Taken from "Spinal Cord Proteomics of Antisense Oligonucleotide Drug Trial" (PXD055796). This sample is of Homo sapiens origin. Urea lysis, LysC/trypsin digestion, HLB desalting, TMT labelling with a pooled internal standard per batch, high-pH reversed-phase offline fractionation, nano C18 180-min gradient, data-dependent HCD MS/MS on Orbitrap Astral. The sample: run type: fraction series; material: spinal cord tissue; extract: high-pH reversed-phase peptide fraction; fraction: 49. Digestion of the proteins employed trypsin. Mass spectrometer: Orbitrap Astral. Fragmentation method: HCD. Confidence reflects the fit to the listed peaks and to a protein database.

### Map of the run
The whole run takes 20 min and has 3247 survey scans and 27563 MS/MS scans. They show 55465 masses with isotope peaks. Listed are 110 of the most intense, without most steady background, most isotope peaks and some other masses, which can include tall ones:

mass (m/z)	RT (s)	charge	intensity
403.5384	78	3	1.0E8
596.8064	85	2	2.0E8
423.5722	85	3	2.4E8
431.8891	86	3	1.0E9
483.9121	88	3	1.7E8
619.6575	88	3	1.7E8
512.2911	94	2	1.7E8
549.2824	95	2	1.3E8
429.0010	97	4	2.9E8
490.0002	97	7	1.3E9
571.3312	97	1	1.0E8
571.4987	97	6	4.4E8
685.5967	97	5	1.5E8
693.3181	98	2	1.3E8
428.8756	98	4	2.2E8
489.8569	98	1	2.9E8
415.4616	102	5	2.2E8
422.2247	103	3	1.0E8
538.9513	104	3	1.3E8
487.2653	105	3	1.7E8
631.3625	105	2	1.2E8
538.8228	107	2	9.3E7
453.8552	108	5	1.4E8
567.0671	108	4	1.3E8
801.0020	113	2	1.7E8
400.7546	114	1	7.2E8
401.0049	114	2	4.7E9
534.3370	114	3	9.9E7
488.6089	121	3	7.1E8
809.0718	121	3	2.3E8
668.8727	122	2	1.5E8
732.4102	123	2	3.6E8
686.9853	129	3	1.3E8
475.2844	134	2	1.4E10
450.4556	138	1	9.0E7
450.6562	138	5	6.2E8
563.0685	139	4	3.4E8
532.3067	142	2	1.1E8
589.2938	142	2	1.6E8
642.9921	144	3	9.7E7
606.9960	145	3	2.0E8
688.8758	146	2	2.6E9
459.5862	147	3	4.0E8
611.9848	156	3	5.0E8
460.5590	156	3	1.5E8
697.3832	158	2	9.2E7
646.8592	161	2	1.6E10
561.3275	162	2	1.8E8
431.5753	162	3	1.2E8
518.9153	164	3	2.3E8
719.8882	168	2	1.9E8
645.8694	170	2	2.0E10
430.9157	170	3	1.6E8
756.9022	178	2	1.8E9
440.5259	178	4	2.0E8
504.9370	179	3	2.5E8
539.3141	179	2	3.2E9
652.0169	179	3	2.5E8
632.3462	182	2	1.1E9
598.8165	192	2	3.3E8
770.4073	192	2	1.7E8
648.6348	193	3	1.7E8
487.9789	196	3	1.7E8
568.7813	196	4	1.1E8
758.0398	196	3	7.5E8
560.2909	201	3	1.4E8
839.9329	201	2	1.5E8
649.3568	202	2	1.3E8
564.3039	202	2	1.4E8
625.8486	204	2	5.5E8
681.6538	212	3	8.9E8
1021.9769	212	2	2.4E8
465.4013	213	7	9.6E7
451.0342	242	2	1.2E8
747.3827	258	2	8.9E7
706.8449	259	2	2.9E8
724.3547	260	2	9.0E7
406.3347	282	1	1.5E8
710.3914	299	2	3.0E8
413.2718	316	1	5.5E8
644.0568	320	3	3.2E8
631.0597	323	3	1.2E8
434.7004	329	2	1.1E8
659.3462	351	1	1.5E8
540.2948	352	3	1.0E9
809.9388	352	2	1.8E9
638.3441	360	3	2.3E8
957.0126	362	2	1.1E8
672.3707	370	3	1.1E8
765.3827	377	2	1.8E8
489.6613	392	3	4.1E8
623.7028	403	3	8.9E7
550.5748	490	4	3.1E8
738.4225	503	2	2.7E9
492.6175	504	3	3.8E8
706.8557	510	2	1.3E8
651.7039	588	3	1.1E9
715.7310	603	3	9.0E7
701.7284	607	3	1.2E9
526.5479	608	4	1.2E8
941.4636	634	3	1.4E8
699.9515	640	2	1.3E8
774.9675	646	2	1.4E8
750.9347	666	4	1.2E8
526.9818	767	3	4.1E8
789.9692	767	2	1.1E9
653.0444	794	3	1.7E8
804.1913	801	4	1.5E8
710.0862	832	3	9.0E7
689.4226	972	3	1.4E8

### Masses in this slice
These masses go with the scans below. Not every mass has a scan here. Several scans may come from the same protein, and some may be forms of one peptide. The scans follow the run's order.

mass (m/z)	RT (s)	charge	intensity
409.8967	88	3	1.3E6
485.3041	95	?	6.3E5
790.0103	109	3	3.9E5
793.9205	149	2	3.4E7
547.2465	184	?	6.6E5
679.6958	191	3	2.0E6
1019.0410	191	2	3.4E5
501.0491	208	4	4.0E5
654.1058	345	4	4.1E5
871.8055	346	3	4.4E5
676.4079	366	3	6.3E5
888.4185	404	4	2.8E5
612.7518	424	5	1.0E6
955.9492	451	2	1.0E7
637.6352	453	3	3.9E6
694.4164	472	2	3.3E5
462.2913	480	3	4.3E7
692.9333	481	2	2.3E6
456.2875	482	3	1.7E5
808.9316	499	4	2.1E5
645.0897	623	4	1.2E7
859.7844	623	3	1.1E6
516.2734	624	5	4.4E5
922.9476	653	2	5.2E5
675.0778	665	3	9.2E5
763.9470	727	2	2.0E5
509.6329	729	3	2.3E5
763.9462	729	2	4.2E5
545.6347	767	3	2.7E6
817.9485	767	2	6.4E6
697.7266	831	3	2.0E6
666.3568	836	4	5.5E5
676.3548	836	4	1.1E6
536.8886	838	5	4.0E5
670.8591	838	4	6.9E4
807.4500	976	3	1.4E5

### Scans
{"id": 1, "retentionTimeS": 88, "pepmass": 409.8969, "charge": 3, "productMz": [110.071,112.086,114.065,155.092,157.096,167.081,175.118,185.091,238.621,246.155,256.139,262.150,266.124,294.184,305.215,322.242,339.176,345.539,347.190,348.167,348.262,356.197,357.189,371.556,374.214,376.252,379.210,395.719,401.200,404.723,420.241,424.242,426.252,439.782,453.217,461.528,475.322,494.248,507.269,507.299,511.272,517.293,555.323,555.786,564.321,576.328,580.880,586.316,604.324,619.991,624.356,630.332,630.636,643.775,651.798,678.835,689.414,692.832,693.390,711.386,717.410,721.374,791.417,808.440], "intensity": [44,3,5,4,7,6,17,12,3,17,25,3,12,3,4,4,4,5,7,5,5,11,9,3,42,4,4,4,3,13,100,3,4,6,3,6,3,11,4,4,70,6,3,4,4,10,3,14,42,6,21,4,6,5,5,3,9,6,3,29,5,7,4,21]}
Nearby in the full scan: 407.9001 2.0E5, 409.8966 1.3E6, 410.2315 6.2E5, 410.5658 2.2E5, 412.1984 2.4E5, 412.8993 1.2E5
Ions assigned:
m/z 420.241: b1
m/z 511.272: y4
m/z 110.071: imm. H
m/z 374.214: y3
m/z 604.324: b3
m/z 711.386: y6
m/z 256.139: y4++
m/z 808.440: y7
m/z 624.356: y5
m/z 175.118: y1
m/z 246.155: y2
m/z 586.316: b3-H2O
m/z 404.723: y7++
m/z 185.091: internal PS
m/z 266.124: internal HQ
m/z 356.197: y6++
m/z 494.248: y4-NH3
m/z 576.328: a3
m/z 689.414: a4
m/z 357.189: y3-NH3
m/z 157.096: internal PS-CO
m/z 347.190: y6-H2O++
m/z 517.293: b2
m/z 167.081: internal PS-H2O
m/z 717.410: b4
m/z 395.719: y7-H2O++
m/z 791.417: y7-NH3
m/z 305.215: tag ion
m/z 379.210: internal IHQ
m/z 112.086: imm. R-NH3
Shortlist:
1. [+304.2071]-DPSIHQAR | 99%

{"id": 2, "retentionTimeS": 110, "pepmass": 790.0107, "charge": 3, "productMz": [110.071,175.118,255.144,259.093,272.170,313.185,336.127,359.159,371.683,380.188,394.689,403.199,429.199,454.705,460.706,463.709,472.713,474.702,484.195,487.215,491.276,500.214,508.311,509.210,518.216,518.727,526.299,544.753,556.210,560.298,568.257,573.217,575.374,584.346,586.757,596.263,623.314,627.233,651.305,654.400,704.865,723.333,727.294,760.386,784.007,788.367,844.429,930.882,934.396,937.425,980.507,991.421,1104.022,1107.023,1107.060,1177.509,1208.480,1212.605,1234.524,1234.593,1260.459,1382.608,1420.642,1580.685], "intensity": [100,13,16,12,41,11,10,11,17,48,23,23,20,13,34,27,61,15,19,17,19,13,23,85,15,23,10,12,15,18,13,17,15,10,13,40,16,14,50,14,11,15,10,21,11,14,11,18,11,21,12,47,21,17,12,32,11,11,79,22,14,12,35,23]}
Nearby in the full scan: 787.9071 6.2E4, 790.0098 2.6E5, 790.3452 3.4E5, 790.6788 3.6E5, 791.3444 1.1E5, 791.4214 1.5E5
Ions assigned:
m/z 110.071: imm. H
m/z 509.210: b6-H2O++
m/z 1234.524: y11
m/z 651.305: b3
m/z 991.421: y9
m/z 272.170: y2
m/z 596.263: b8++
m/z 1420.642: y13
m/z 1177.509: y10
m/z 394.689: b4++
m/z 484.195: internal HC[+57.0215]SV
m/z 491.276: b2
m/z 487.215: y9-H2O++
m/z 255.144: y2-NH3
m/z 623.314: a3
m/z 518.216: b6++
m/z 474.702: b5++
m/z 788.367: b4
m/z 175.118: y1
m/z 784.007: prec-H2O+++
m/z 934.396: y8
Shortlist:
1. [+304.2071]-GEC[+57.0215]HC[+57.0215]SVGWGGTNC[+57.0215]ETPR | 99%

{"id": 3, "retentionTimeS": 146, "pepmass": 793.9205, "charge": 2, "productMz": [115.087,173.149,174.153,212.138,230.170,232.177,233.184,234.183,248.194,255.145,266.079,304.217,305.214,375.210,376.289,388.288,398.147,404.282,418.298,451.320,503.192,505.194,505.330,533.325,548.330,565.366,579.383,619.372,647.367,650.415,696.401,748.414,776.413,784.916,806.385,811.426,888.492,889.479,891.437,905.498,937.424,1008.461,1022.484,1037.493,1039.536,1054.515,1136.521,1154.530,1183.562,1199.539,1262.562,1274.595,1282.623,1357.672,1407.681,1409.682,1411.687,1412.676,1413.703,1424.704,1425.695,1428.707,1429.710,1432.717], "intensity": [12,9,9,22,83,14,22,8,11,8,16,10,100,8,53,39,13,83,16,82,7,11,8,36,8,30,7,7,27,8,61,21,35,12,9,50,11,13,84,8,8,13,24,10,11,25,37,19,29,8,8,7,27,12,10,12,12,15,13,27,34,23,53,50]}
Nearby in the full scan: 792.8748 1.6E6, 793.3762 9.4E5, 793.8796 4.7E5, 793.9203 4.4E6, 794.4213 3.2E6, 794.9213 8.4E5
Ions assigned:
m/z 305.214: tag ion
m/z 891.437: b5
m/z 404.282: b1
m/z 451.320: y1
m/z 696.401: y3
m/z 376.289: a1
m/z 811.426: y4
m/z 1136.521: b7
m/z 533.325: b2
m/z 776.413: b4
m/z 565.366: y2
m/z 1183.562: y7
m/z 647.367: b3
m/z 1054.515: y6
m/z 1022.484: b6
m/z 748.414: a4
m/z 784.916: prec-H2O++
m/z 1037.493: y6-NH3
m/z 548.330: y2-NH3
m/z 505.330: a2
m/z 619.372: a3
Shortlist:
1. [+304.2071]-VENEDMNK[+304.2071] | 99%

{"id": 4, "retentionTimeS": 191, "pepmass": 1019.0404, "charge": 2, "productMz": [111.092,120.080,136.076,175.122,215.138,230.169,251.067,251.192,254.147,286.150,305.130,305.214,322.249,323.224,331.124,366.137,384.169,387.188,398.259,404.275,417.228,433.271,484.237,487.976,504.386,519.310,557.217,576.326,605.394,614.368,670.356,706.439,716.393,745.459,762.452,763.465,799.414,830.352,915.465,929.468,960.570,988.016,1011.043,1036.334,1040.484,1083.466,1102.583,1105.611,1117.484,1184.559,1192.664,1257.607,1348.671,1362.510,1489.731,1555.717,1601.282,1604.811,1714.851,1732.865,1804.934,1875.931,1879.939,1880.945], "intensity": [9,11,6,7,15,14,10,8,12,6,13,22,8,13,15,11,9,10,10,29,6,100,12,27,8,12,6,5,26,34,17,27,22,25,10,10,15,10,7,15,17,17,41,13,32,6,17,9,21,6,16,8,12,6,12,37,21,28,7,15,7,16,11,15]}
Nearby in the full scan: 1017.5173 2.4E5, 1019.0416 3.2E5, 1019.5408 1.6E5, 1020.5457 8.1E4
Ions assigned:
m/z 433.271: b1
m/z 1604.811: y14
m/z 706.439: y4
m/z 605.394: y3
m/z 745.459: y5-H2O
m/z 305.214: tag ion
m/z 716.393: b4
m/z 1102.583: b8
m/z 1192.664: y10
m/z 331.124: internal GDGT
m/z 1489.731: b13
m/z 763.465: y5
m/z 387.188: internal ESGL
m/z 1105.611: y9
m/z 1257.607: b10-NH3
Shortlist:
1. [+304.2071]-QGPEESGLGDGTGPK[+304.2071] | 99%

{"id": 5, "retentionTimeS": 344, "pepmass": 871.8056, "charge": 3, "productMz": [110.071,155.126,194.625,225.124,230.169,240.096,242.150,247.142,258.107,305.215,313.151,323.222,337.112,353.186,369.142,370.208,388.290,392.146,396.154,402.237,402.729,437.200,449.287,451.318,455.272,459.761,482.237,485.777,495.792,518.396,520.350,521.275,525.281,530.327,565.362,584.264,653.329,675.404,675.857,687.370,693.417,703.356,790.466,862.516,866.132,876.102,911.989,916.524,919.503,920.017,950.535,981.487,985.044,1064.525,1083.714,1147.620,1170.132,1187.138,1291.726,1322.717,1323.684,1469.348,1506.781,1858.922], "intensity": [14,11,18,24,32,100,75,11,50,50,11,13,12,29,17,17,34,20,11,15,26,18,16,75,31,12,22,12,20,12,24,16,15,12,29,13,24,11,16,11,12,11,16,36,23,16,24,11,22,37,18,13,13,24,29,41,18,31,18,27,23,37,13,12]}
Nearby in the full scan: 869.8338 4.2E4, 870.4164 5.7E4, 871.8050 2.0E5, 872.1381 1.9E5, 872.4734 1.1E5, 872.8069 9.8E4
Ions assigned:
m/z 242.150: b2
m/z 451.318: y1
m/z 305.215: tag ion
m/z 920.017: y10++
m/z 862.516: y9++
m/z 353.186: b3-NH3
m/z 565.362: y2
m/z 1322.717: b8
m/z 402.729: y4-NH3++
m/z 225.124: b2-NH3
m/z 653.329: b8-NH3++
m/z 866.132: prec-NH3+++
m/z 392.146: internal FED
m/z 1291.726: y8
m/z 950.535: y5
m/z 370.208: b3
m/z 790.466: internal EDK[+304.2071]L
m/z 693.417: y3
Shortlist:
1. LQQEFEDK[+304.2071]LEVEQQNK[+304.2071] | 99%

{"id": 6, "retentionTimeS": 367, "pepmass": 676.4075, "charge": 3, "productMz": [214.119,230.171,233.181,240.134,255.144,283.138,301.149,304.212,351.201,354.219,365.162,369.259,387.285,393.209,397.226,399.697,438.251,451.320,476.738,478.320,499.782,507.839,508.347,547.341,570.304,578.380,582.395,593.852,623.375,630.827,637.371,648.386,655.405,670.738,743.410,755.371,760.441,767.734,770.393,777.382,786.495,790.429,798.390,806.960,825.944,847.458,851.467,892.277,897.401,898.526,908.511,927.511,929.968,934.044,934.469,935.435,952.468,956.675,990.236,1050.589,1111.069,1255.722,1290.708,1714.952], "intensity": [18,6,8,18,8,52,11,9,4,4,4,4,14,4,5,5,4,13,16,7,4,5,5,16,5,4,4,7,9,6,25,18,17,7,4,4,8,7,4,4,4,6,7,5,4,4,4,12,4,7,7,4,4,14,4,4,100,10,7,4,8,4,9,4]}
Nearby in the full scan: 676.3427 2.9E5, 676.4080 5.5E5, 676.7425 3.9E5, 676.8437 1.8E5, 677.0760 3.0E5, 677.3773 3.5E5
Ions assigned:
m/z 637.371: b7++
m/z 655.405: y3
m/z 451.320: y1
m/z 1290.708: y10
m/z 760.441: b9++
m/z 670.738: prec-NH3+++
m/z 593.852: b6++
m/z 478.320: b3++
m/z 898.526: y6
m/z 508.347: y2
m/z 369.259: b1++
m/z 1255.722: b7-H2O
Shortlist:
1. [+304.2071]-K[+304.2071]FASSGSVFGK[+304.2071] | 99%

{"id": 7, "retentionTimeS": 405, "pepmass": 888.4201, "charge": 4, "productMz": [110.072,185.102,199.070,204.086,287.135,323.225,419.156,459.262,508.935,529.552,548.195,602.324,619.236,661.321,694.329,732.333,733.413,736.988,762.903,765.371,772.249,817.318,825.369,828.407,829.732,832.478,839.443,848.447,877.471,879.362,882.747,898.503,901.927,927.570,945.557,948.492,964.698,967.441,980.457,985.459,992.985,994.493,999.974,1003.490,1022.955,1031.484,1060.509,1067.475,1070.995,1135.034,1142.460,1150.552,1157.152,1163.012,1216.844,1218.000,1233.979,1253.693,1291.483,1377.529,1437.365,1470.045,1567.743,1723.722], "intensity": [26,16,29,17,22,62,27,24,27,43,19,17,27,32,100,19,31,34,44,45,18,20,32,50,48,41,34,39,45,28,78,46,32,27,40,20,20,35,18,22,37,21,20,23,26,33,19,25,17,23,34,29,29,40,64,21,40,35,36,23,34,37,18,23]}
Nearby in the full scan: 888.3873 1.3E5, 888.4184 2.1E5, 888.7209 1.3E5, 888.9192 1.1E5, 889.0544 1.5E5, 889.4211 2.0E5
Ions assigned:
m/z 828.407: b9++
m/z 762.903: b8++
m/z 967.441: b11++
m/z 1031.484: b13++
m/z 901.927: b10++
m/z 1022.955: b13-NH3++
m/z 602.324: y5
Shortlist:
1. [+304.2071]-K[+304.2071]QDDADQDMM[+15.9949]MAGMASQAAQEAEINAR | 50%
2. [+304.2071]-K[+304.2071]QDDADQDMMM[+15.9949]AGMASQAAQEAEINAR | 5%

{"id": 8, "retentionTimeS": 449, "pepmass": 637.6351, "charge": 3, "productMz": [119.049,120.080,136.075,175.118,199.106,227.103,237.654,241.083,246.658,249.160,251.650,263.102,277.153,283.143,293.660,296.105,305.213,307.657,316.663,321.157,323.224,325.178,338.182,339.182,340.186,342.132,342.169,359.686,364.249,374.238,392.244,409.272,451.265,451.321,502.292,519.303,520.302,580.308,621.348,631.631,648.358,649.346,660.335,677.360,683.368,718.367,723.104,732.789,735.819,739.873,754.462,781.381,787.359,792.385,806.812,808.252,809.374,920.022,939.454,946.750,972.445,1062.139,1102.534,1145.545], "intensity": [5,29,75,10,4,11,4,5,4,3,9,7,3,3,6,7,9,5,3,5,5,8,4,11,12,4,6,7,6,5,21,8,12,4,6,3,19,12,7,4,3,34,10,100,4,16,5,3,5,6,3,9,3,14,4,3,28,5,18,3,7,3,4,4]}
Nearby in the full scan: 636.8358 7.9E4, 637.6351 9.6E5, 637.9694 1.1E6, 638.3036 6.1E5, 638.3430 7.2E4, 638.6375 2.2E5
Ions assigned:
m/z 677.360: y5
m/z 136.075: imm. Y
m/z 649.346: b3
m/z 120.080: imm. F
m/z 809.374: b4
m/z 392.244: b1
m/z 520.302: b2
m/z 939.454: y7
m/z 792.385: y6
m/z 580.308: y4
m/z 340.186: internal PEL
m/z 451.265: y3
m/z 227.103: internal PE
m/z 339.182: y5++
m/z 175.118: y1
m/z 660.335: y5-NH3
m/z 305.213: tag ion
m/z 781.381: a4
m/z 972.445: b5
m/z 263.102: internal FD
m/z 621.348: a3
m/z 502.292: b2-H2O
m/z 364.249: a1
m/z 321.157: y2-NH3
m/z 338.182: y2
m/z 631.631: prec-H2O+++
m/z 199.106: internal PE-CO
m/z 249.160: internal LY-CO
m/z 277.153: internal LY
Shortlist:
1. [+304.2071]-SQEC[+57.0215]YFDPELYR | 99%

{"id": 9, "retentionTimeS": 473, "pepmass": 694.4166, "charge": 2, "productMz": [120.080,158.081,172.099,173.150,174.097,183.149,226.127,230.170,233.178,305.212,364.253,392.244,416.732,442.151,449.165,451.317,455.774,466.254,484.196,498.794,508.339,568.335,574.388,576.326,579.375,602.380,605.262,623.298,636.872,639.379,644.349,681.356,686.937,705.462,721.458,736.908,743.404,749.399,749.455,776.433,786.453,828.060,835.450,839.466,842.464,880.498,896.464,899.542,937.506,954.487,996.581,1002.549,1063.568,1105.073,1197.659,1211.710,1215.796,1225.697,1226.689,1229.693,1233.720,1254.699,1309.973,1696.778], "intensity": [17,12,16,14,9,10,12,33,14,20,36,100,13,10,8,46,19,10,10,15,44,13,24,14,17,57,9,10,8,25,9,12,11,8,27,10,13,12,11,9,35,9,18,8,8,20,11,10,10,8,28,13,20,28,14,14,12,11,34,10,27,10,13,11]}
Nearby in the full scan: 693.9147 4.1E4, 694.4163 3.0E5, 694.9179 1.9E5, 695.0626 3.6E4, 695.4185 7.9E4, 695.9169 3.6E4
Ions assigned:
m/z 392.244: b1
m/z 602.380: b3
m/z 451.317: y1
m/z 508.339: y2
m/z 364.253: a1
m/z 786.453: y4
m/z 996.581: y6
m/z 721.458: a4
m/z 639.379: y3
m/z 574.388: a3
m/z 305.212: tag ion
m/z 880.498: b5
m/z 120.080: imm. F
m/z 498.794: y6++
m/z 749.455: b4
m/z 937.506: b6
m/z 899.542: y5
Shortlist:
1. [+304.2071]-SPLFMGK[+304.2071] | 99%

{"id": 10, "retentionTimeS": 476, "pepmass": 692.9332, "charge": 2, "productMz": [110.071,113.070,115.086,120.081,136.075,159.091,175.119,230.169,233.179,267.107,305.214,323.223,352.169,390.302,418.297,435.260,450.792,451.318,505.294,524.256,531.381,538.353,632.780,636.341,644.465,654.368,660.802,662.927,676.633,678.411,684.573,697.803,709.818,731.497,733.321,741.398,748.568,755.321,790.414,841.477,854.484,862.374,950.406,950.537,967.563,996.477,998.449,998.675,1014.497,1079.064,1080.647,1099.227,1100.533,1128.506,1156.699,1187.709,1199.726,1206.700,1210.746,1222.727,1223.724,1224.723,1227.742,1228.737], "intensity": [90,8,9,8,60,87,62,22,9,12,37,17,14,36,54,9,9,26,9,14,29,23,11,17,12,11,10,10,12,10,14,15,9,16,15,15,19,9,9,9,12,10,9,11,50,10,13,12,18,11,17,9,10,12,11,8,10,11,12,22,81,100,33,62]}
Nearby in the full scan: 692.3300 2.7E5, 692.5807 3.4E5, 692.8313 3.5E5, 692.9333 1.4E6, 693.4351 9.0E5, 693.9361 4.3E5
Ions assigned:
m/z 110.071: imm. H
m/z 175.119: y1
m/z 418.297: b1
m/z 967.563: y9
m/z 305.214: tag ion
m/z 390.302: a1
m/z 531.381: b2
m/z 731.497: b4
m/z 741.398: y7
m/z 352.169: y3-NH3
m/z 524.256: y5-NH3
m/z 644.465: b3
m/z 854.484: y8
m/z 1210.746: b9
m/z 654.368: y6
m/z 950.537: y9-NH3
Shortlist:
1. [+304.2071]-ILISLATGHR | 99%

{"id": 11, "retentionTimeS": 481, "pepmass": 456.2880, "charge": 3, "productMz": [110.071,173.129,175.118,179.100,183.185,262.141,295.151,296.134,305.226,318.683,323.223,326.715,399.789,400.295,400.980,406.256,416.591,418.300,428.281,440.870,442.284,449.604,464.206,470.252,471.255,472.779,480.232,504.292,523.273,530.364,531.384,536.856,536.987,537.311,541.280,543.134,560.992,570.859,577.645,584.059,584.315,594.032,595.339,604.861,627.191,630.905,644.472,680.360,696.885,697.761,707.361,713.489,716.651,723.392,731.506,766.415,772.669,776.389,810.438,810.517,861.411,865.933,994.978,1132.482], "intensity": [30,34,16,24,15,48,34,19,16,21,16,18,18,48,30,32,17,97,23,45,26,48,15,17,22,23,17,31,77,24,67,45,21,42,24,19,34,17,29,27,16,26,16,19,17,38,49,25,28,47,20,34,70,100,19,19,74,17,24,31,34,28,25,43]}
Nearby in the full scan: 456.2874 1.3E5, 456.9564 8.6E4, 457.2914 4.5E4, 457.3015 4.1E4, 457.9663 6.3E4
Ions assigned: no ion series assigned
Shortlist: unknown

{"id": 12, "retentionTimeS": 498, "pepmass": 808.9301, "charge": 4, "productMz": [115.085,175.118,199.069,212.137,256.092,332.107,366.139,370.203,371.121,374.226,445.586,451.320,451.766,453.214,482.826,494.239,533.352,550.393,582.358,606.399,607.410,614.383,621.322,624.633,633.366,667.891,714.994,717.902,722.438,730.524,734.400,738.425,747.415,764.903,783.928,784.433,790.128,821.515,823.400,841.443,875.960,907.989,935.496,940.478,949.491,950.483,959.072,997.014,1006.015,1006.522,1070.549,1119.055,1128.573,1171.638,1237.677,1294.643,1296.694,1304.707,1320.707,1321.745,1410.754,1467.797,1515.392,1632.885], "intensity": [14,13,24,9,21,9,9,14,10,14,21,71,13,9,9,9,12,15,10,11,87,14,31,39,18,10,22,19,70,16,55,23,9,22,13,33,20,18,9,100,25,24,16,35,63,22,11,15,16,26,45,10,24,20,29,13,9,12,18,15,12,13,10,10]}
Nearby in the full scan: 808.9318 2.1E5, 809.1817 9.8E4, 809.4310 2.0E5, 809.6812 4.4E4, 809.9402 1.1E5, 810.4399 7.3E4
Ions assigned:
m/z 841.443: b10++
m/z 607.410: y3
m/z 451.320: y1
m/z 722.438: y4
m/z 949.491: b12++
m/z 734.400: b8++
m/z 1070.549: b14++
m/z 940.478: y14++
m/z 784.433: b9++ 13C
m/z 1006.522: b13++ 13C
m/z 875.960: b11-H2O++
m/z 445.586: y9+++
m/z 633.366: b6++
m/z 821.515: y5
m/z 1006.015: b13++
m/z 550.393: y2
m/z 997.014: b13-H2O++
m/z 783.928: b9++
m/z 1467.797: b8
m/z 533.352: y2-NH3
m/z 667.891: y9++
m/z 1119.055: b15-H2O++
m/z 332.107: internal DSE
m/z 482.826: b3++
Shortlist:
1. [+304.2071]-NK[+304.2071]LEGDSDVDSELEDRVDGVK[+304.2071] at M+1 | 90%

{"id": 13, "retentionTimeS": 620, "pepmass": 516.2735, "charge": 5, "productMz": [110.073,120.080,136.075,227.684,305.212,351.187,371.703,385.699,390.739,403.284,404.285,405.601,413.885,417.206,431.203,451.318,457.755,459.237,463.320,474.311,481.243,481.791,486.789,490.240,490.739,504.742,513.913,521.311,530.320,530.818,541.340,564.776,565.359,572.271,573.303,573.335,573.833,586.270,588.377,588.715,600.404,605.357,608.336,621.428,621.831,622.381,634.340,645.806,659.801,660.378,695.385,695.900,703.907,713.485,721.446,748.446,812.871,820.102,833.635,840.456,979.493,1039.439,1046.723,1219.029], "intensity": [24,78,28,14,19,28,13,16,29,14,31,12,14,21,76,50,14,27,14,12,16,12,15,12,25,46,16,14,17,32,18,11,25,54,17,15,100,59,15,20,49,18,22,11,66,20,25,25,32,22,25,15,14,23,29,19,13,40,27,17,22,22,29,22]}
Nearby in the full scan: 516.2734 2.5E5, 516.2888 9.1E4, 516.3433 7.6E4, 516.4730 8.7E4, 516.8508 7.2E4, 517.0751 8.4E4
Ions assigned:
m/z 573.833: y8++
m/z 120.080: imm. F
m/z 431.203: b4++
m/z 586.270: b6++
m/z 451.318: y1
m/z 504.742: b5++
m/z 659.801: b7++
m/z 404.285: b1
m/z 351.187: b3++
m/z 136.075: imm. Y
m/z 695.385: y10-NH3++
m/z 110.073: imm. H
m/z 305.212: tag ion
m/z 541.340: b2
m/z 530.320: y7++
m/z 703.907: y10++
m/z 481.791: y6++
m/z 621.428: y3
Shortlist:
1. [+304.2071]-VHC[+57.0215]C[+57.0215]FYFISPFGHGLK[+304.2071] | 99%

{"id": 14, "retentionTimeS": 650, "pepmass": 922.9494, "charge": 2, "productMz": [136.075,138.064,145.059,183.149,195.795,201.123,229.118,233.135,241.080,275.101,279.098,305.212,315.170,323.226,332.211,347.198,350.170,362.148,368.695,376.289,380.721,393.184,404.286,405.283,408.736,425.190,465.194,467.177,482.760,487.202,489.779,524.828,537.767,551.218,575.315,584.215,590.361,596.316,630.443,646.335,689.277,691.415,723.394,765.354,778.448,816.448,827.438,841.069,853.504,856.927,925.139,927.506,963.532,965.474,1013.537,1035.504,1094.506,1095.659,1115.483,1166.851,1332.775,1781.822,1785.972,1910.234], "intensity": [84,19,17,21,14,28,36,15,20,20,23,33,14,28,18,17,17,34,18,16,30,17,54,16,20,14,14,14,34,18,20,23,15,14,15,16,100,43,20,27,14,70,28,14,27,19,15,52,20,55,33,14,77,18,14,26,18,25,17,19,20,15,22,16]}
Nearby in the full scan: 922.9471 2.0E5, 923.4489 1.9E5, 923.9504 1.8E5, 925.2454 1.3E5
Ions assigned:
m/z 590.361: b2
m/z 136.075: imm. Y
m/z 963.532: b6
m/z 691.415: b3
m/z 404.286: b1
m/z 229.118: y2-H2O
m/z 778.448: b4
m/z 376.289: a1
Shortlist:
1. [+304.2071]-VWTSGQVEEYDLD | 30%

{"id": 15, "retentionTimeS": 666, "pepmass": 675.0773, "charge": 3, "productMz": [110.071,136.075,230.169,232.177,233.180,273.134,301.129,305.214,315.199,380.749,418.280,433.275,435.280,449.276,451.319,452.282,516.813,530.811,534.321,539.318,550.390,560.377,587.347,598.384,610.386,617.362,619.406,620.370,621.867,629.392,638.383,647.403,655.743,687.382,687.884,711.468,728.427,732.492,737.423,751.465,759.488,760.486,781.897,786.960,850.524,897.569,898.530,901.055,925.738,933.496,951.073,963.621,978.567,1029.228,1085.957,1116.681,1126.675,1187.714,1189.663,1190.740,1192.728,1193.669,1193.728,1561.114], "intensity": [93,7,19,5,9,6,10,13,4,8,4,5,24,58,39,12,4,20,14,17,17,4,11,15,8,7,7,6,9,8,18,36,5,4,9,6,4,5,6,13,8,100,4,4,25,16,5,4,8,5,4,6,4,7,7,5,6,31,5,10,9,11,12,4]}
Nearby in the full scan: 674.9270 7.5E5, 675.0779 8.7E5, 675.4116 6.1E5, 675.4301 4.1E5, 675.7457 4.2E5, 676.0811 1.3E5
Ions assigned:
m/z 760.486: b4
m/z 110.071: imm. H
m/z 449.276: b5++
m/z 451.319: y1
m/z 647.403: b3
m/z 850.524: y5
m/z 530.811: b6++
m/z 550.390: y2
m/z 534.321: b2
m/z 305.214: tag ion
m/z 587.347: b7++
m/z 301.129: internal HY
m/z 621.867: b8-H2O++
m/z 687.884: b9++
m/z 629.392: b3-H2O
m/z 136.075: imm. Y
m/z 619.406: a3
m/z 963.621: y6
m/z 273.134: internal HY-CO
m/z 737.423: b10++
m/z 1126.675: y7
m/z 732.492: a4
m/z 433.275: b1
m/z 786.960: b11++
m/z 728.427: b10-H2O++
Shortlist:
1. [+304.2071]-QTLLHYISNVVK[+304.2071] | 99%

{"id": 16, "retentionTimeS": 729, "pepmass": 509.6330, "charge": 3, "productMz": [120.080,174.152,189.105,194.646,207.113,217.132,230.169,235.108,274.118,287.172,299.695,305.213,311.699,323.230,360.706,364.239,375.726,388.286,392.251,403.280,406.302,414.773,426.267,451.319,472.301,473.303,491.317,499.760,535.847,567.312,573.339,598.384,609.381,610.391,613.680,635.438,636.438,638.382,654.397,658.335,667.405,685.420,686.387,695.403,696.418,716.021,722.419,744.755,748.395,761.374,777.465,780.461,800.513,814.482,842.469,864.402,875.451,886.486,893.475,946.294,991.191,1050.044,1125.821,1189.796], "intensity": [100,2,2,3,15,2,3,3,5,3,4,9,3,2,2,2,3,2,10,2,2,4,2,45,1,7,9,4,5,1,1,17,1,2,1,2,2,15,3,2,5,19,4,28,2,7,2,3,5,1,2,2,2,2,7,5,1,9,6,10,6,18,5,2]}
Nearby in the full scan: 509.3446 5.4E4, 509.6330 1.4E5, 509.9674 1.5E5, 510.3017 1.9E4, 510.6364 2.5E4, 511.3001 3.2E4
Ions assigned:
m/z 120.080: imm. F
m/z 451.319: y1
m/z 695.403: b4
m/z 685.420: y3
m/z 598.384: y2
m/z 207.113: internal FS-CO
m/z 638.382: b3
m/z 392.251: b1
m/z 305.213: tag ion
m/z 491.317: b2
m/z 842.469: b5
m/z 473.303: b2-H2O
m/z 667.405: y3-H2O
m/z 299.695: y2++
m/z 235.108: internal FS
m/z 610.391: a3
m/z 814.482: y4-H2O
Shortlist:
1. [+304.2071]-SVFGFSFK[+304.2071] | 99%

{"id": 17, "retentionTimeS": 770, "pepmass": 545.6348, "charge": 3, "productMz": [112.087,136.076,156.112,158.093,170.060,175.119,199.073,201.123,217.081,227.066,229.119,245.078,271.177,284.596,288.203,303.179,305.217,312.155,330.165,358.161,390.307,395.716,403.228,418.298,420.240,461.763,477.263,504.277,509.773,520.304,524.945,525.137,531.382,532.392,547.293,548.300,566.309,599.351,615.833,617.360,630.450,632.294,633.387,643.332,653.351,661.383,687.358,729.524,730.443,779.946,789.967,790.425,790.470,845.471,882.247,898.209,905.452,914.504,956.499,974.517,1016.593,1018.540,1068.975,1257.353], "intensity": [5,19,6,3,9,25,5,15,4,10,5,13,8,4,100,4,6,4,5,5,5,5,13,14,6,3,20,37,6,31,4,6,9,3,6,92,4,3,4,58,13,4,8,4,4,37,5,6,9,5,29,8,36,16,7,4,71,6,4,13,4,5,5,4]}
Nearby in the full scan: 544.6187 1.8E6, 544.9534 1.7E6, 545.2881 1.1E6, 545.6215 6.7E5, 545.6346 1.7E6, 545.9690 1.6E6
Ions assigned:
m/z 288.203: y2
m/z 548.300: b3
m/z 905.452: b6
m/z 617.360: y5
m/z 661.383: b4
m/z 504.277: y4
m/z 520.304: a3
m/z 175.119: y1
m/z 477.263: b2
m/z 845.471: y7
m/z 201.123: internal DI-CO
m/z 245.078: internal ED
m/z 974.517: y8
m/z 403.228: y3
m/z 227.066: internal ED-H2O
m/z 730.443: y6
m/z 633.387: a4
m/z 790.425: b5
m/z 271.177: y2-NH3
m/z 420.240: b1
m/z 1018.540: b7
m/z 358.161: internal IED
m/z 199.073: internal TD-H2O
m/z 330.165: internal ITD
m/z 112.087: imm. R-NH3
m/z 229.119: internal DI
m/z 956.499: y8-H2O
m/z 312.155: internal ITD-H2O
m/z 217.081: internal TD
m/z 158.093: y1-NH3
m/z 599.351: y5-H2O
Shortlist:
1. [+304.2071]-DGAIEDIITDLR | 99%

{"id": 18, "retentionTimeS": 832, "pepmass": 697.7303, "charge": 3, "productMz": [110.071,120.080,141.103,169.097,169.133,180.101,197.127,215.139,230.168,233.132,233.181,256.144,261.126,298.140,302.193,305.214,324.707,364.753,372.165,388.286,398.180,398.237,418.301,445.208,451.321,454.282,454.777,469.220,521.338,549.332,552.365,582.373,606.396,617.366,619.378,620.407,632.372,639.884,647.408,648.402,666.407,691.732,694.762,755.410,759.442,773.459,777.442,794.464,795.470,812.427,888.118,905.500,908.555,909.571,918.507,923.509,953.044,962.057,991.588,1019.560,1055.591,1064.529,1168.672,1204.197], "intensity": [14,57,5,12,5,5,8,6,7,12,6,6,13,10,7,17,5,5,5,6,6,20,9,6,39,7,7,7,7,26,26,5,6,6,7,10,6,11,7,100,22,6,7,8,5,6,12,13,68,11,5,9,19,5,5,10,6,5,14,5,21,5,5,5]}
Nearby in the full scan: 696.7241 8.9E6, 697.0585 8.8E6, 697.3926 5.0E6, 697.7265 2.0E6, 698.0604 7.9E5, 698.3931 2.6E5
Ions assigned:
m/z 648.402: b3
m/z 795.470: b4
m/z 120.080: imm. F
m/z 451.321: y1
m/z 552.365: y2
m/z 549.332: b2
m/z 666.407: y3
m/z 1055.591: b6
m/z 908.555: b5
m/z 305.214: tag ion
m/z 991.588: b6-CH4SO
m/z 261.126: internal LM[+15.9949]
m/z 794.464: y4
m/z 233.132: internal LM[+15.9949]-CO
m/z 777.442: y4-NH3
m/z 923.509: y5
m/z 620.407: a3
m/z 905.500: y5-H2O
m/z 521.338: a2
m/z 691.732: prec-H2O+++
m/z 1019.560: y6-NH3
m/z 1168.672: b7
m/z 324.707: y3-H2O++
Shortlist:
1. [+304.2071]-PFVFLM[+15.9949]IEQNTK[+304.2071] | 99%

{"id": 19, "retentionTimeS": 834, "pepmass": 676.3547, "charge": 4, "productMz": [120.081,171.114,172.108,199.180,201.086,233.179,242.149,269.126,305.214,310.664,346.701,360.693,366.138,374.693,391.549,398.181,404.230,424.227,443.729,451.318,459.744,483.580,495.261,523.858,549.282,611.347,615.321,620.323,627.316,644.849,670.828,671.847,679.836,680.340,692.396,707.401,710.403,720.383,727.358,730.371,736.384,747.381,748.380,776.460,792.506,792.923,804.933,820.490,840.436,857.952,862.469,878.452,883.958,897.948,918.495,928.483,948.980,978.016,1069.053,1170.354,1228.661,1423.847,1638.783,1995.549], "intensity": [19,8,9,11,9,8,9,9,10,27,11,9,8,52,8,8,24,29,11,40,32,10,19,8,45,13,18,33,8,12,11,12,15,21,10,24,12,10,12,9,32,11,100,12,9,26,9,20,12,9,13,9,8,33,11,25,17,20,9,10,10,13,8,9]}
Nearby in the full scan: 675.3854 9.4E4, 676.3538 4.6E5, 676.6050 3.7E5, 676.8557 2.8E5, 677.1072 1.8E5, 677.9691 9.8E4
Ions assigned:
m/z 748.380: b4
m/z 549.282: b2
m/z 451.318: y1
m/z 620.323: b3
m/z 736.384: y11++
m/z 792.923: y12++
m/z 928.483: y15++
m/z 404.230: y5++
m/z 680.340: y10++ 13C
m/z 978.016: y16++
m/z 679.836: y10++
m/z 671.847: prec-H2O++++
m/z 710.403: y4
m/z 670.828: y10-H2O++
m/z 346.701: y4-H2O++
m/z 918.495: b6
m/z 305.214: tag ion
m/z 692.396: y4-H2O
m/z 720.383: a4
m/z 730.371: b4-H2O
m/z 201.086: internal AE
m/z 242.149: internal VAA
m/z 1069.053: y18-NH3++
m/z 171.114: internal VA
m/z 883.958: y14-H2O++
Shortlist:
1. [+304.2071]-EDAQVAAEILEIADTPSGDK[+304.2071] with a sodium ion in place of a proton (+21.982 Da); the site is not settled | 90%

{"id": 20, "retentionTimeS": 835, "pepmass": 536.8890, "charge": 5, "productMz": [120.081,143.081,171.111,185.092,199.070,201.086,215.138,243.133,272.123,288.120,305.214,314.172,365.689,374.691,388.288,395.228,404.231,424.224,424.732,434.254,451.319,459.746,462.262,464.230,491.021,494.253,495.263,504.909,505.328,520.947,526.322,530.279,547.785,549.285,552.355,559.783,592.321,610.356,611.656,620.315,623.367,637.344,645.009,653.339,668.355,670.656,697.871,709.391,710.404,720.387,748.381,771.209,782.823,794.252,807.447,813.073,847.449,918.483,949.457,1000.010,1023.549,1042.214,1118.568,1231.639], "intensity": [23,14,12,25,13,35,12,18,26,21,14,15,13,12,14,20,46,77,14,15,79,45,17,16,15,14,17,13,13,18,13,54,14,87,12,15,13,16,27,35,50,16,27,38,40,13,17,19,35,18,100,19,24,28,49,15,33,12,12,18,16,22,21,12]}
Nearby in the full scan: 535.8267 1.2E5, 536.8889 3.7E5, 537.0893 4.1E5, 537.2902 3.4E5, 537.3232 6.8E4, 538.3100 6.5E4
Compared with scan 19, the neutral mass is about 21.98 Da lighter. Shared peaks include scan 19's b2, b3, b4, b6, y1, y4 and y5++.
Ions assigned:
m/z 748.381: b4
m/z 549.285: b2
m/z 451.319: y1
m/z 623.367: y3
m/z 807.447: y5
m/z 404.231: y5++
m/z 620.315: b3
m/z 710.404: y4
m/z 847.449: b5
m/z 272.123: internal AAE
m/z 1118.568: b8
m/z 288.120: internal ADT
m/z 395.228: y5-H2O++
m/z 720.387: a4
m/z 314.172: internal AEI
m/z 434.254: b1
m/z 547.785: y8++
m/z 305.214: tag ion
m/z 592.321: a3
m/z 1231.639: b9
m/z 918.483: b6
Shortlist:
1. [+304.2071]-EDAQVAAEILEIADTPSGDK[+304.2071] | 99%

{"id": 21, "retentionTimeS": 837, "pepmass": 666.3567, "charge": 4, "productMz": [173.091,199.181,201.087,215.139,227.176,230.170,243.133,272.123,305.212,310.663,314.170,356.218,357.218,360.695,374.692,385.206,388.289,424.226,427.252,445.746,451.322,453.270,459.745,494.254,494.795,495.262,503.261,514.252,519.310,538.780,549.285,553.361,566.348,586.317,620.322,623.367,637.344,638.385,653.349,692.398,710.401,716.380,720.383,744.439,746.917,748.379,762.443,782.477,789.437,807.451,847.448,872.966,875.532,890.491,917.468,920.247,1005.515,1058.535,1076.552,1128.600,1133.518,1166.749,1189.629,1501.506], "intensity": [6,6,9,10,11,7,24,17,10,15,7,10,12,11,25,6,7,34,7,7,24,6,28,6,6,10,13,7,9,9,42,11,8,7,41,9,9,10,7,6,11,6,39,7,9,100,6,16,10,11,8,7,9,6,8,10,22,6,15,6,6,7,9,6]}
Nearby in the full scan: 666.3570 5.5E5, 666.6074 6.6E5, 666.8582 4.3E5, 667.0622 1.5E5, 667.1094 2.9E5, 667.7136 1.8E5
Relative to scan 20, the neutral mass is about 18.01 Da lighter. Recurring here: that scan's b2, b3, b4, b5, y1, y3, y4 and y5. Moved by the same mass, divided by the ion's charge: that scan's y8++ to 538.780.
Ions assigned:
m/z 748.379: b4
m/z 549.285: b2
m/z 620.322: b3
m/z 720.383: a4
m/z 243.133: internal EI
m/z 451.322: y1
m/z 1005.515: y7
m/z 272.123: internal AAE
m/z 1076.552: y8
m/z 503.261: y7++
m/z 710.401: y4
m/z 227.176: internal IL
m/z 807.451: y5
m/z 215.139: internal EI-CO
m/z 789.437: y5-H2O
m/z 356.218: internal EIL
m/z 305.212: tag ion
m/z 1189.629: y9
m/z 623.367: y3
m/z 201.087: internal AE
m/z 538.780: y8++
m/z 847.448: b5
m/z 566.348: y2
m/z 314.170: internal AEI
m/z 872.966: y14++
m/z 445.746: y6++
m/z 427.252: internal AEIL
m/z 586.317: y9-H2O++
m/z 692.398: y4-H2O
m/z 716.380: y11++
m/z 385.206: internal AAEI
m/z 1058.535: y8-H2O
m/z 199.181: internal IL-CO
m/z 173.091: internal AE-CO
m/z 890.491: y6
m/z 494.254: y7-H2O++
Shortlist:
1. [+304.2071]-EDAQVAAEILEIADT[-18.0106]PSGDK[+304.2071] | 80%

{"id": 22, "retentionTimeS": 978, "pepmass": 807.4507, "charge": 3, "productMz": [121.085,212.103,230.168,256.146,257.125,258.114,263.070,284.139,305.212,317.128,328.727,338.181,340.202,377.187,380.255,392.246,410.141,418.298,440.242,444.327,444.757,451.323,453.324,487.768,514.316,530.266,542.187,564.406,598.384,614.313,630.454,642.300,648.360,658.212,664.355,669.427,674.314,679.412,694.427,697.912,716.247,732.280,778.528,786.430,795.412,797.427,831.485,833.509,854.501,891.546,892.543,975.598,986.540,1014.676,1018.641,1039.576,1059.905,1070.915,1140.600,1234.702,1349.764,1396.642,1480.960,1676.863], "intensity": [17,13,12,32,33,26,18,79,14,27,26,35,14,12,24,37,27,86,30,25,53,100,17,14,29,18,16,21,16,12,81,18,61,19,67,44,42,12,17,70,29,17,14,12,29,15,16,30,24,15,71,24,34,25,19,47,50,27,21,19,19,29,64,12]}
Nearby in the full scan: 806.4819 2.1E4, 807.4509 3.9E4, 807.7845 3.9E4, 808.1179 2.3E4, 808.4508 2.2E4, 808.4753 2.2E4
Ions assigned:
m/z 451.323: y1
m/z 418.298: b1
m/z 630.454: b3
m/z 892.543: b5
m/z 1039.576: b6
m/z 669.427: y3
m/z 257.125: internal NAA
m/z 317.128: internal MNA
m/z 854.501: y5
m/z 598.384: y2
m/z 305.212: tag ion
Shortlist:
1. [+304.2071]-IVIFDM[+15.9949]PWLMNAAFK[+304.2071] | 95%

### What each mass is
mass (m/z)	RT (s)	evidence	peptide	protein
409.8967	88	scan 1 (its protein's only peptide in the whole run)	[+304.2071]-DPSIHQAR	TTC1 (rests on one peptide)
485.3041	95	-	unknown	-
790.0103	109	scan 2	[+304.2071]-GEC[+57.0215]HC[+57.0215]SVGWGGTNC[+57.0215]ETPR	TENM4
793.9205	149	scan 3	[+304.2071]-VENEDMNK[+304.2071]	SEPTIN2
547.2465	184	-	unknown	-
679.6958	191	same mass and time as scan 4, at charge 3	[+304.2071]-QGPEESGLGDGTGPK[+304.2071]	MYO18A
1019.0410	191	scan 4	[+304.2071]-QGPEESGLGDGTGPK[+304.2071]	MYO18A
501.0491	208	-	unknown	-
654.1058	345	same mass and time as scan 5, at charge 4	LQQEFEDK[+304.2071]LEVEQQNK[+304.2071]	MYO18A
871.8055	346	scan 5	LQQEFEDK[+304.2071]LEVEQQNK[+304.2071]	MYO18A
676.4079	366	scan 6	[+304.2071]-K[+304.2071]FASSGSVFGK[+304.2071]	TENM4
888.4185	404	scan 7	[+304.2071]-K[+304.2071]QDDADQDMM[+15.9949]MAGMASQAAQEAEINAR (only a guess)	LAMC1, if the peptide is right
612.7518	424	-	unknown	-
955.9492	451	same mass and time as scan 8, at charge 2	[+304.2071]-SQEC[+57.0215]YFDPELYR	LAMC1
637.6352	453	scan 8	[+304.2071]-SQEC[+57.0215]YFDPELYR	LAMC1
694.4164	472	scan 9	[+304.2071]-SPLFMGK[+304.2071]	SERPINA1
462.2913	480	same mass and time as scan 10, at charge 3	[+304.2071]-ILISLATGHR	ANXA6
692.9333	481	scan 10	[+304.2071]-ILISLATGHR	ANXA6
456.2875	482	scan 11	unknown	-
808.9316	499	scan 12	[+304.2071]-NK[+304.2071]LEGDSDVDSELEDRVDGVK[+304.2071] at M+1	MYO18A
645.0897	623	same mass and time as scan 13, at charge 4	[+304.2071]-VHC[+57.0215]C[+57.0215]FYFISPFGHGLK[+304.2071]	SEPTIN2
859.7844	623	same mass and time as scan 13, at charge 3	[+304.2071]-VHC[+57.0215]C[+57.0215]FYFISPFGHGLK[+304.2071]	SEPTIN2
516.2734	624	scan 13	[+304.2071]-VHC[+57.0215]C[+57.0215]FYFISPFGHGLK[+304.2071]	SEPTIN2
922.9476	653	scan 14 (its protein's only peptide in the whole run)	[+304.2071]-VWTSGQVEEYDLD (only a guess)	AQP1, if the peptide is right (rests on one peptide)
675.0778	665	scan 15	[+304.2071]-QTLLHYISNVVK[+304.2071]	FMNL2
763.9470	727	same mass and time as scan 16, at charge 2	[+304.2071]-SVFGFSFK[+304.2071]	TARS1
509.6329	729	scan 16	[+304.2071]-SVFGFSFK[+304.2071]	TARS1
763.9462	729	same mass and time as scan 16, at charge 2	[+304.2071]-SVFGFSFK[+304.2071]	TARS1
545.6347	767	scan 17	[+304.2071]-DGAIEDIITDLR	a variant or close relative of FMNL2
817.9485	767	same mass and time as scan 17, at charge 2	[+304.2071]-DGAIEDIITDLR	a variant or close relative of FMNL2
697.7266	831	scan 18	[+304.2071]-PFVFLM[+15.9949]IEQNTK[+304.2071]	SERPINA1
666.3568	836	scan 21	[+304.2071]-EDAQVAAEILEIADT[-18.0106]PSGDK[+304.2071] (uncertain)	ANXA6, if the peptide is right
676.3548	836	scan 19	[+304.2071]-EDAQVAAEILEIADTPSGDK[+304.2071] with a sodium ion in place of a proton (+21.982 Da); the site is not settled	ANXA6
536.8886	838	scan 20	[+304.2071]-EDAQVAAEILEIADTPSGDK[+304.2071]	ANXA6
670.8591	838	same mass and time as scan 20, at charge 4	[+304.2071]-EDAQVAAEILEIADTPSGDK[+304.2071]	ANXA6
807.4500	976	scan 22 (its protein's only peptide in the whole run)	[+304.2071]-IVIFDM[+15.9949]PWLMNAAFK[+304.2071]	MOSPD2 (rests on one peptide)

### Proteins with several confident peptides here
- Scans 2 and 6: 2 peptides of Teneurin-4 (TENM4, Q6N022). These scans cover residues 676-693 and 2558-2568 of its 2769 residues.
- Scans 3 and 13: 2 peptides of Septin-2 (SEPTIN2, Q15019). These scans cover residues 146-161 and 311-318 of its 361 residues.
- Scans 4, 5 and 12: 3 peptides of Unconventional myosin-XVIIIa (MYO18A, Q92614). These scans cover residues 731-745, 1389-1404 and 1964-1984 of its 2054 residues.
- Scans 9 and 18: 2 peptides of Alpha-1-antitrypsin (SERPINA1, P01009). These scans cover residues 393-411 of its 418 residues.
- Scans 10, 19 and 20: 2 peptides of Annexin A6 (ANXA6, P08133). These scans cover residues 500-509 and 521-540 of its 673 residues. Scan 21 may belong here too.
- Scans 15 and 17: 2 peptides of Formin-like protein 2 (FMNL2, Q96PY5) or of its close relatives.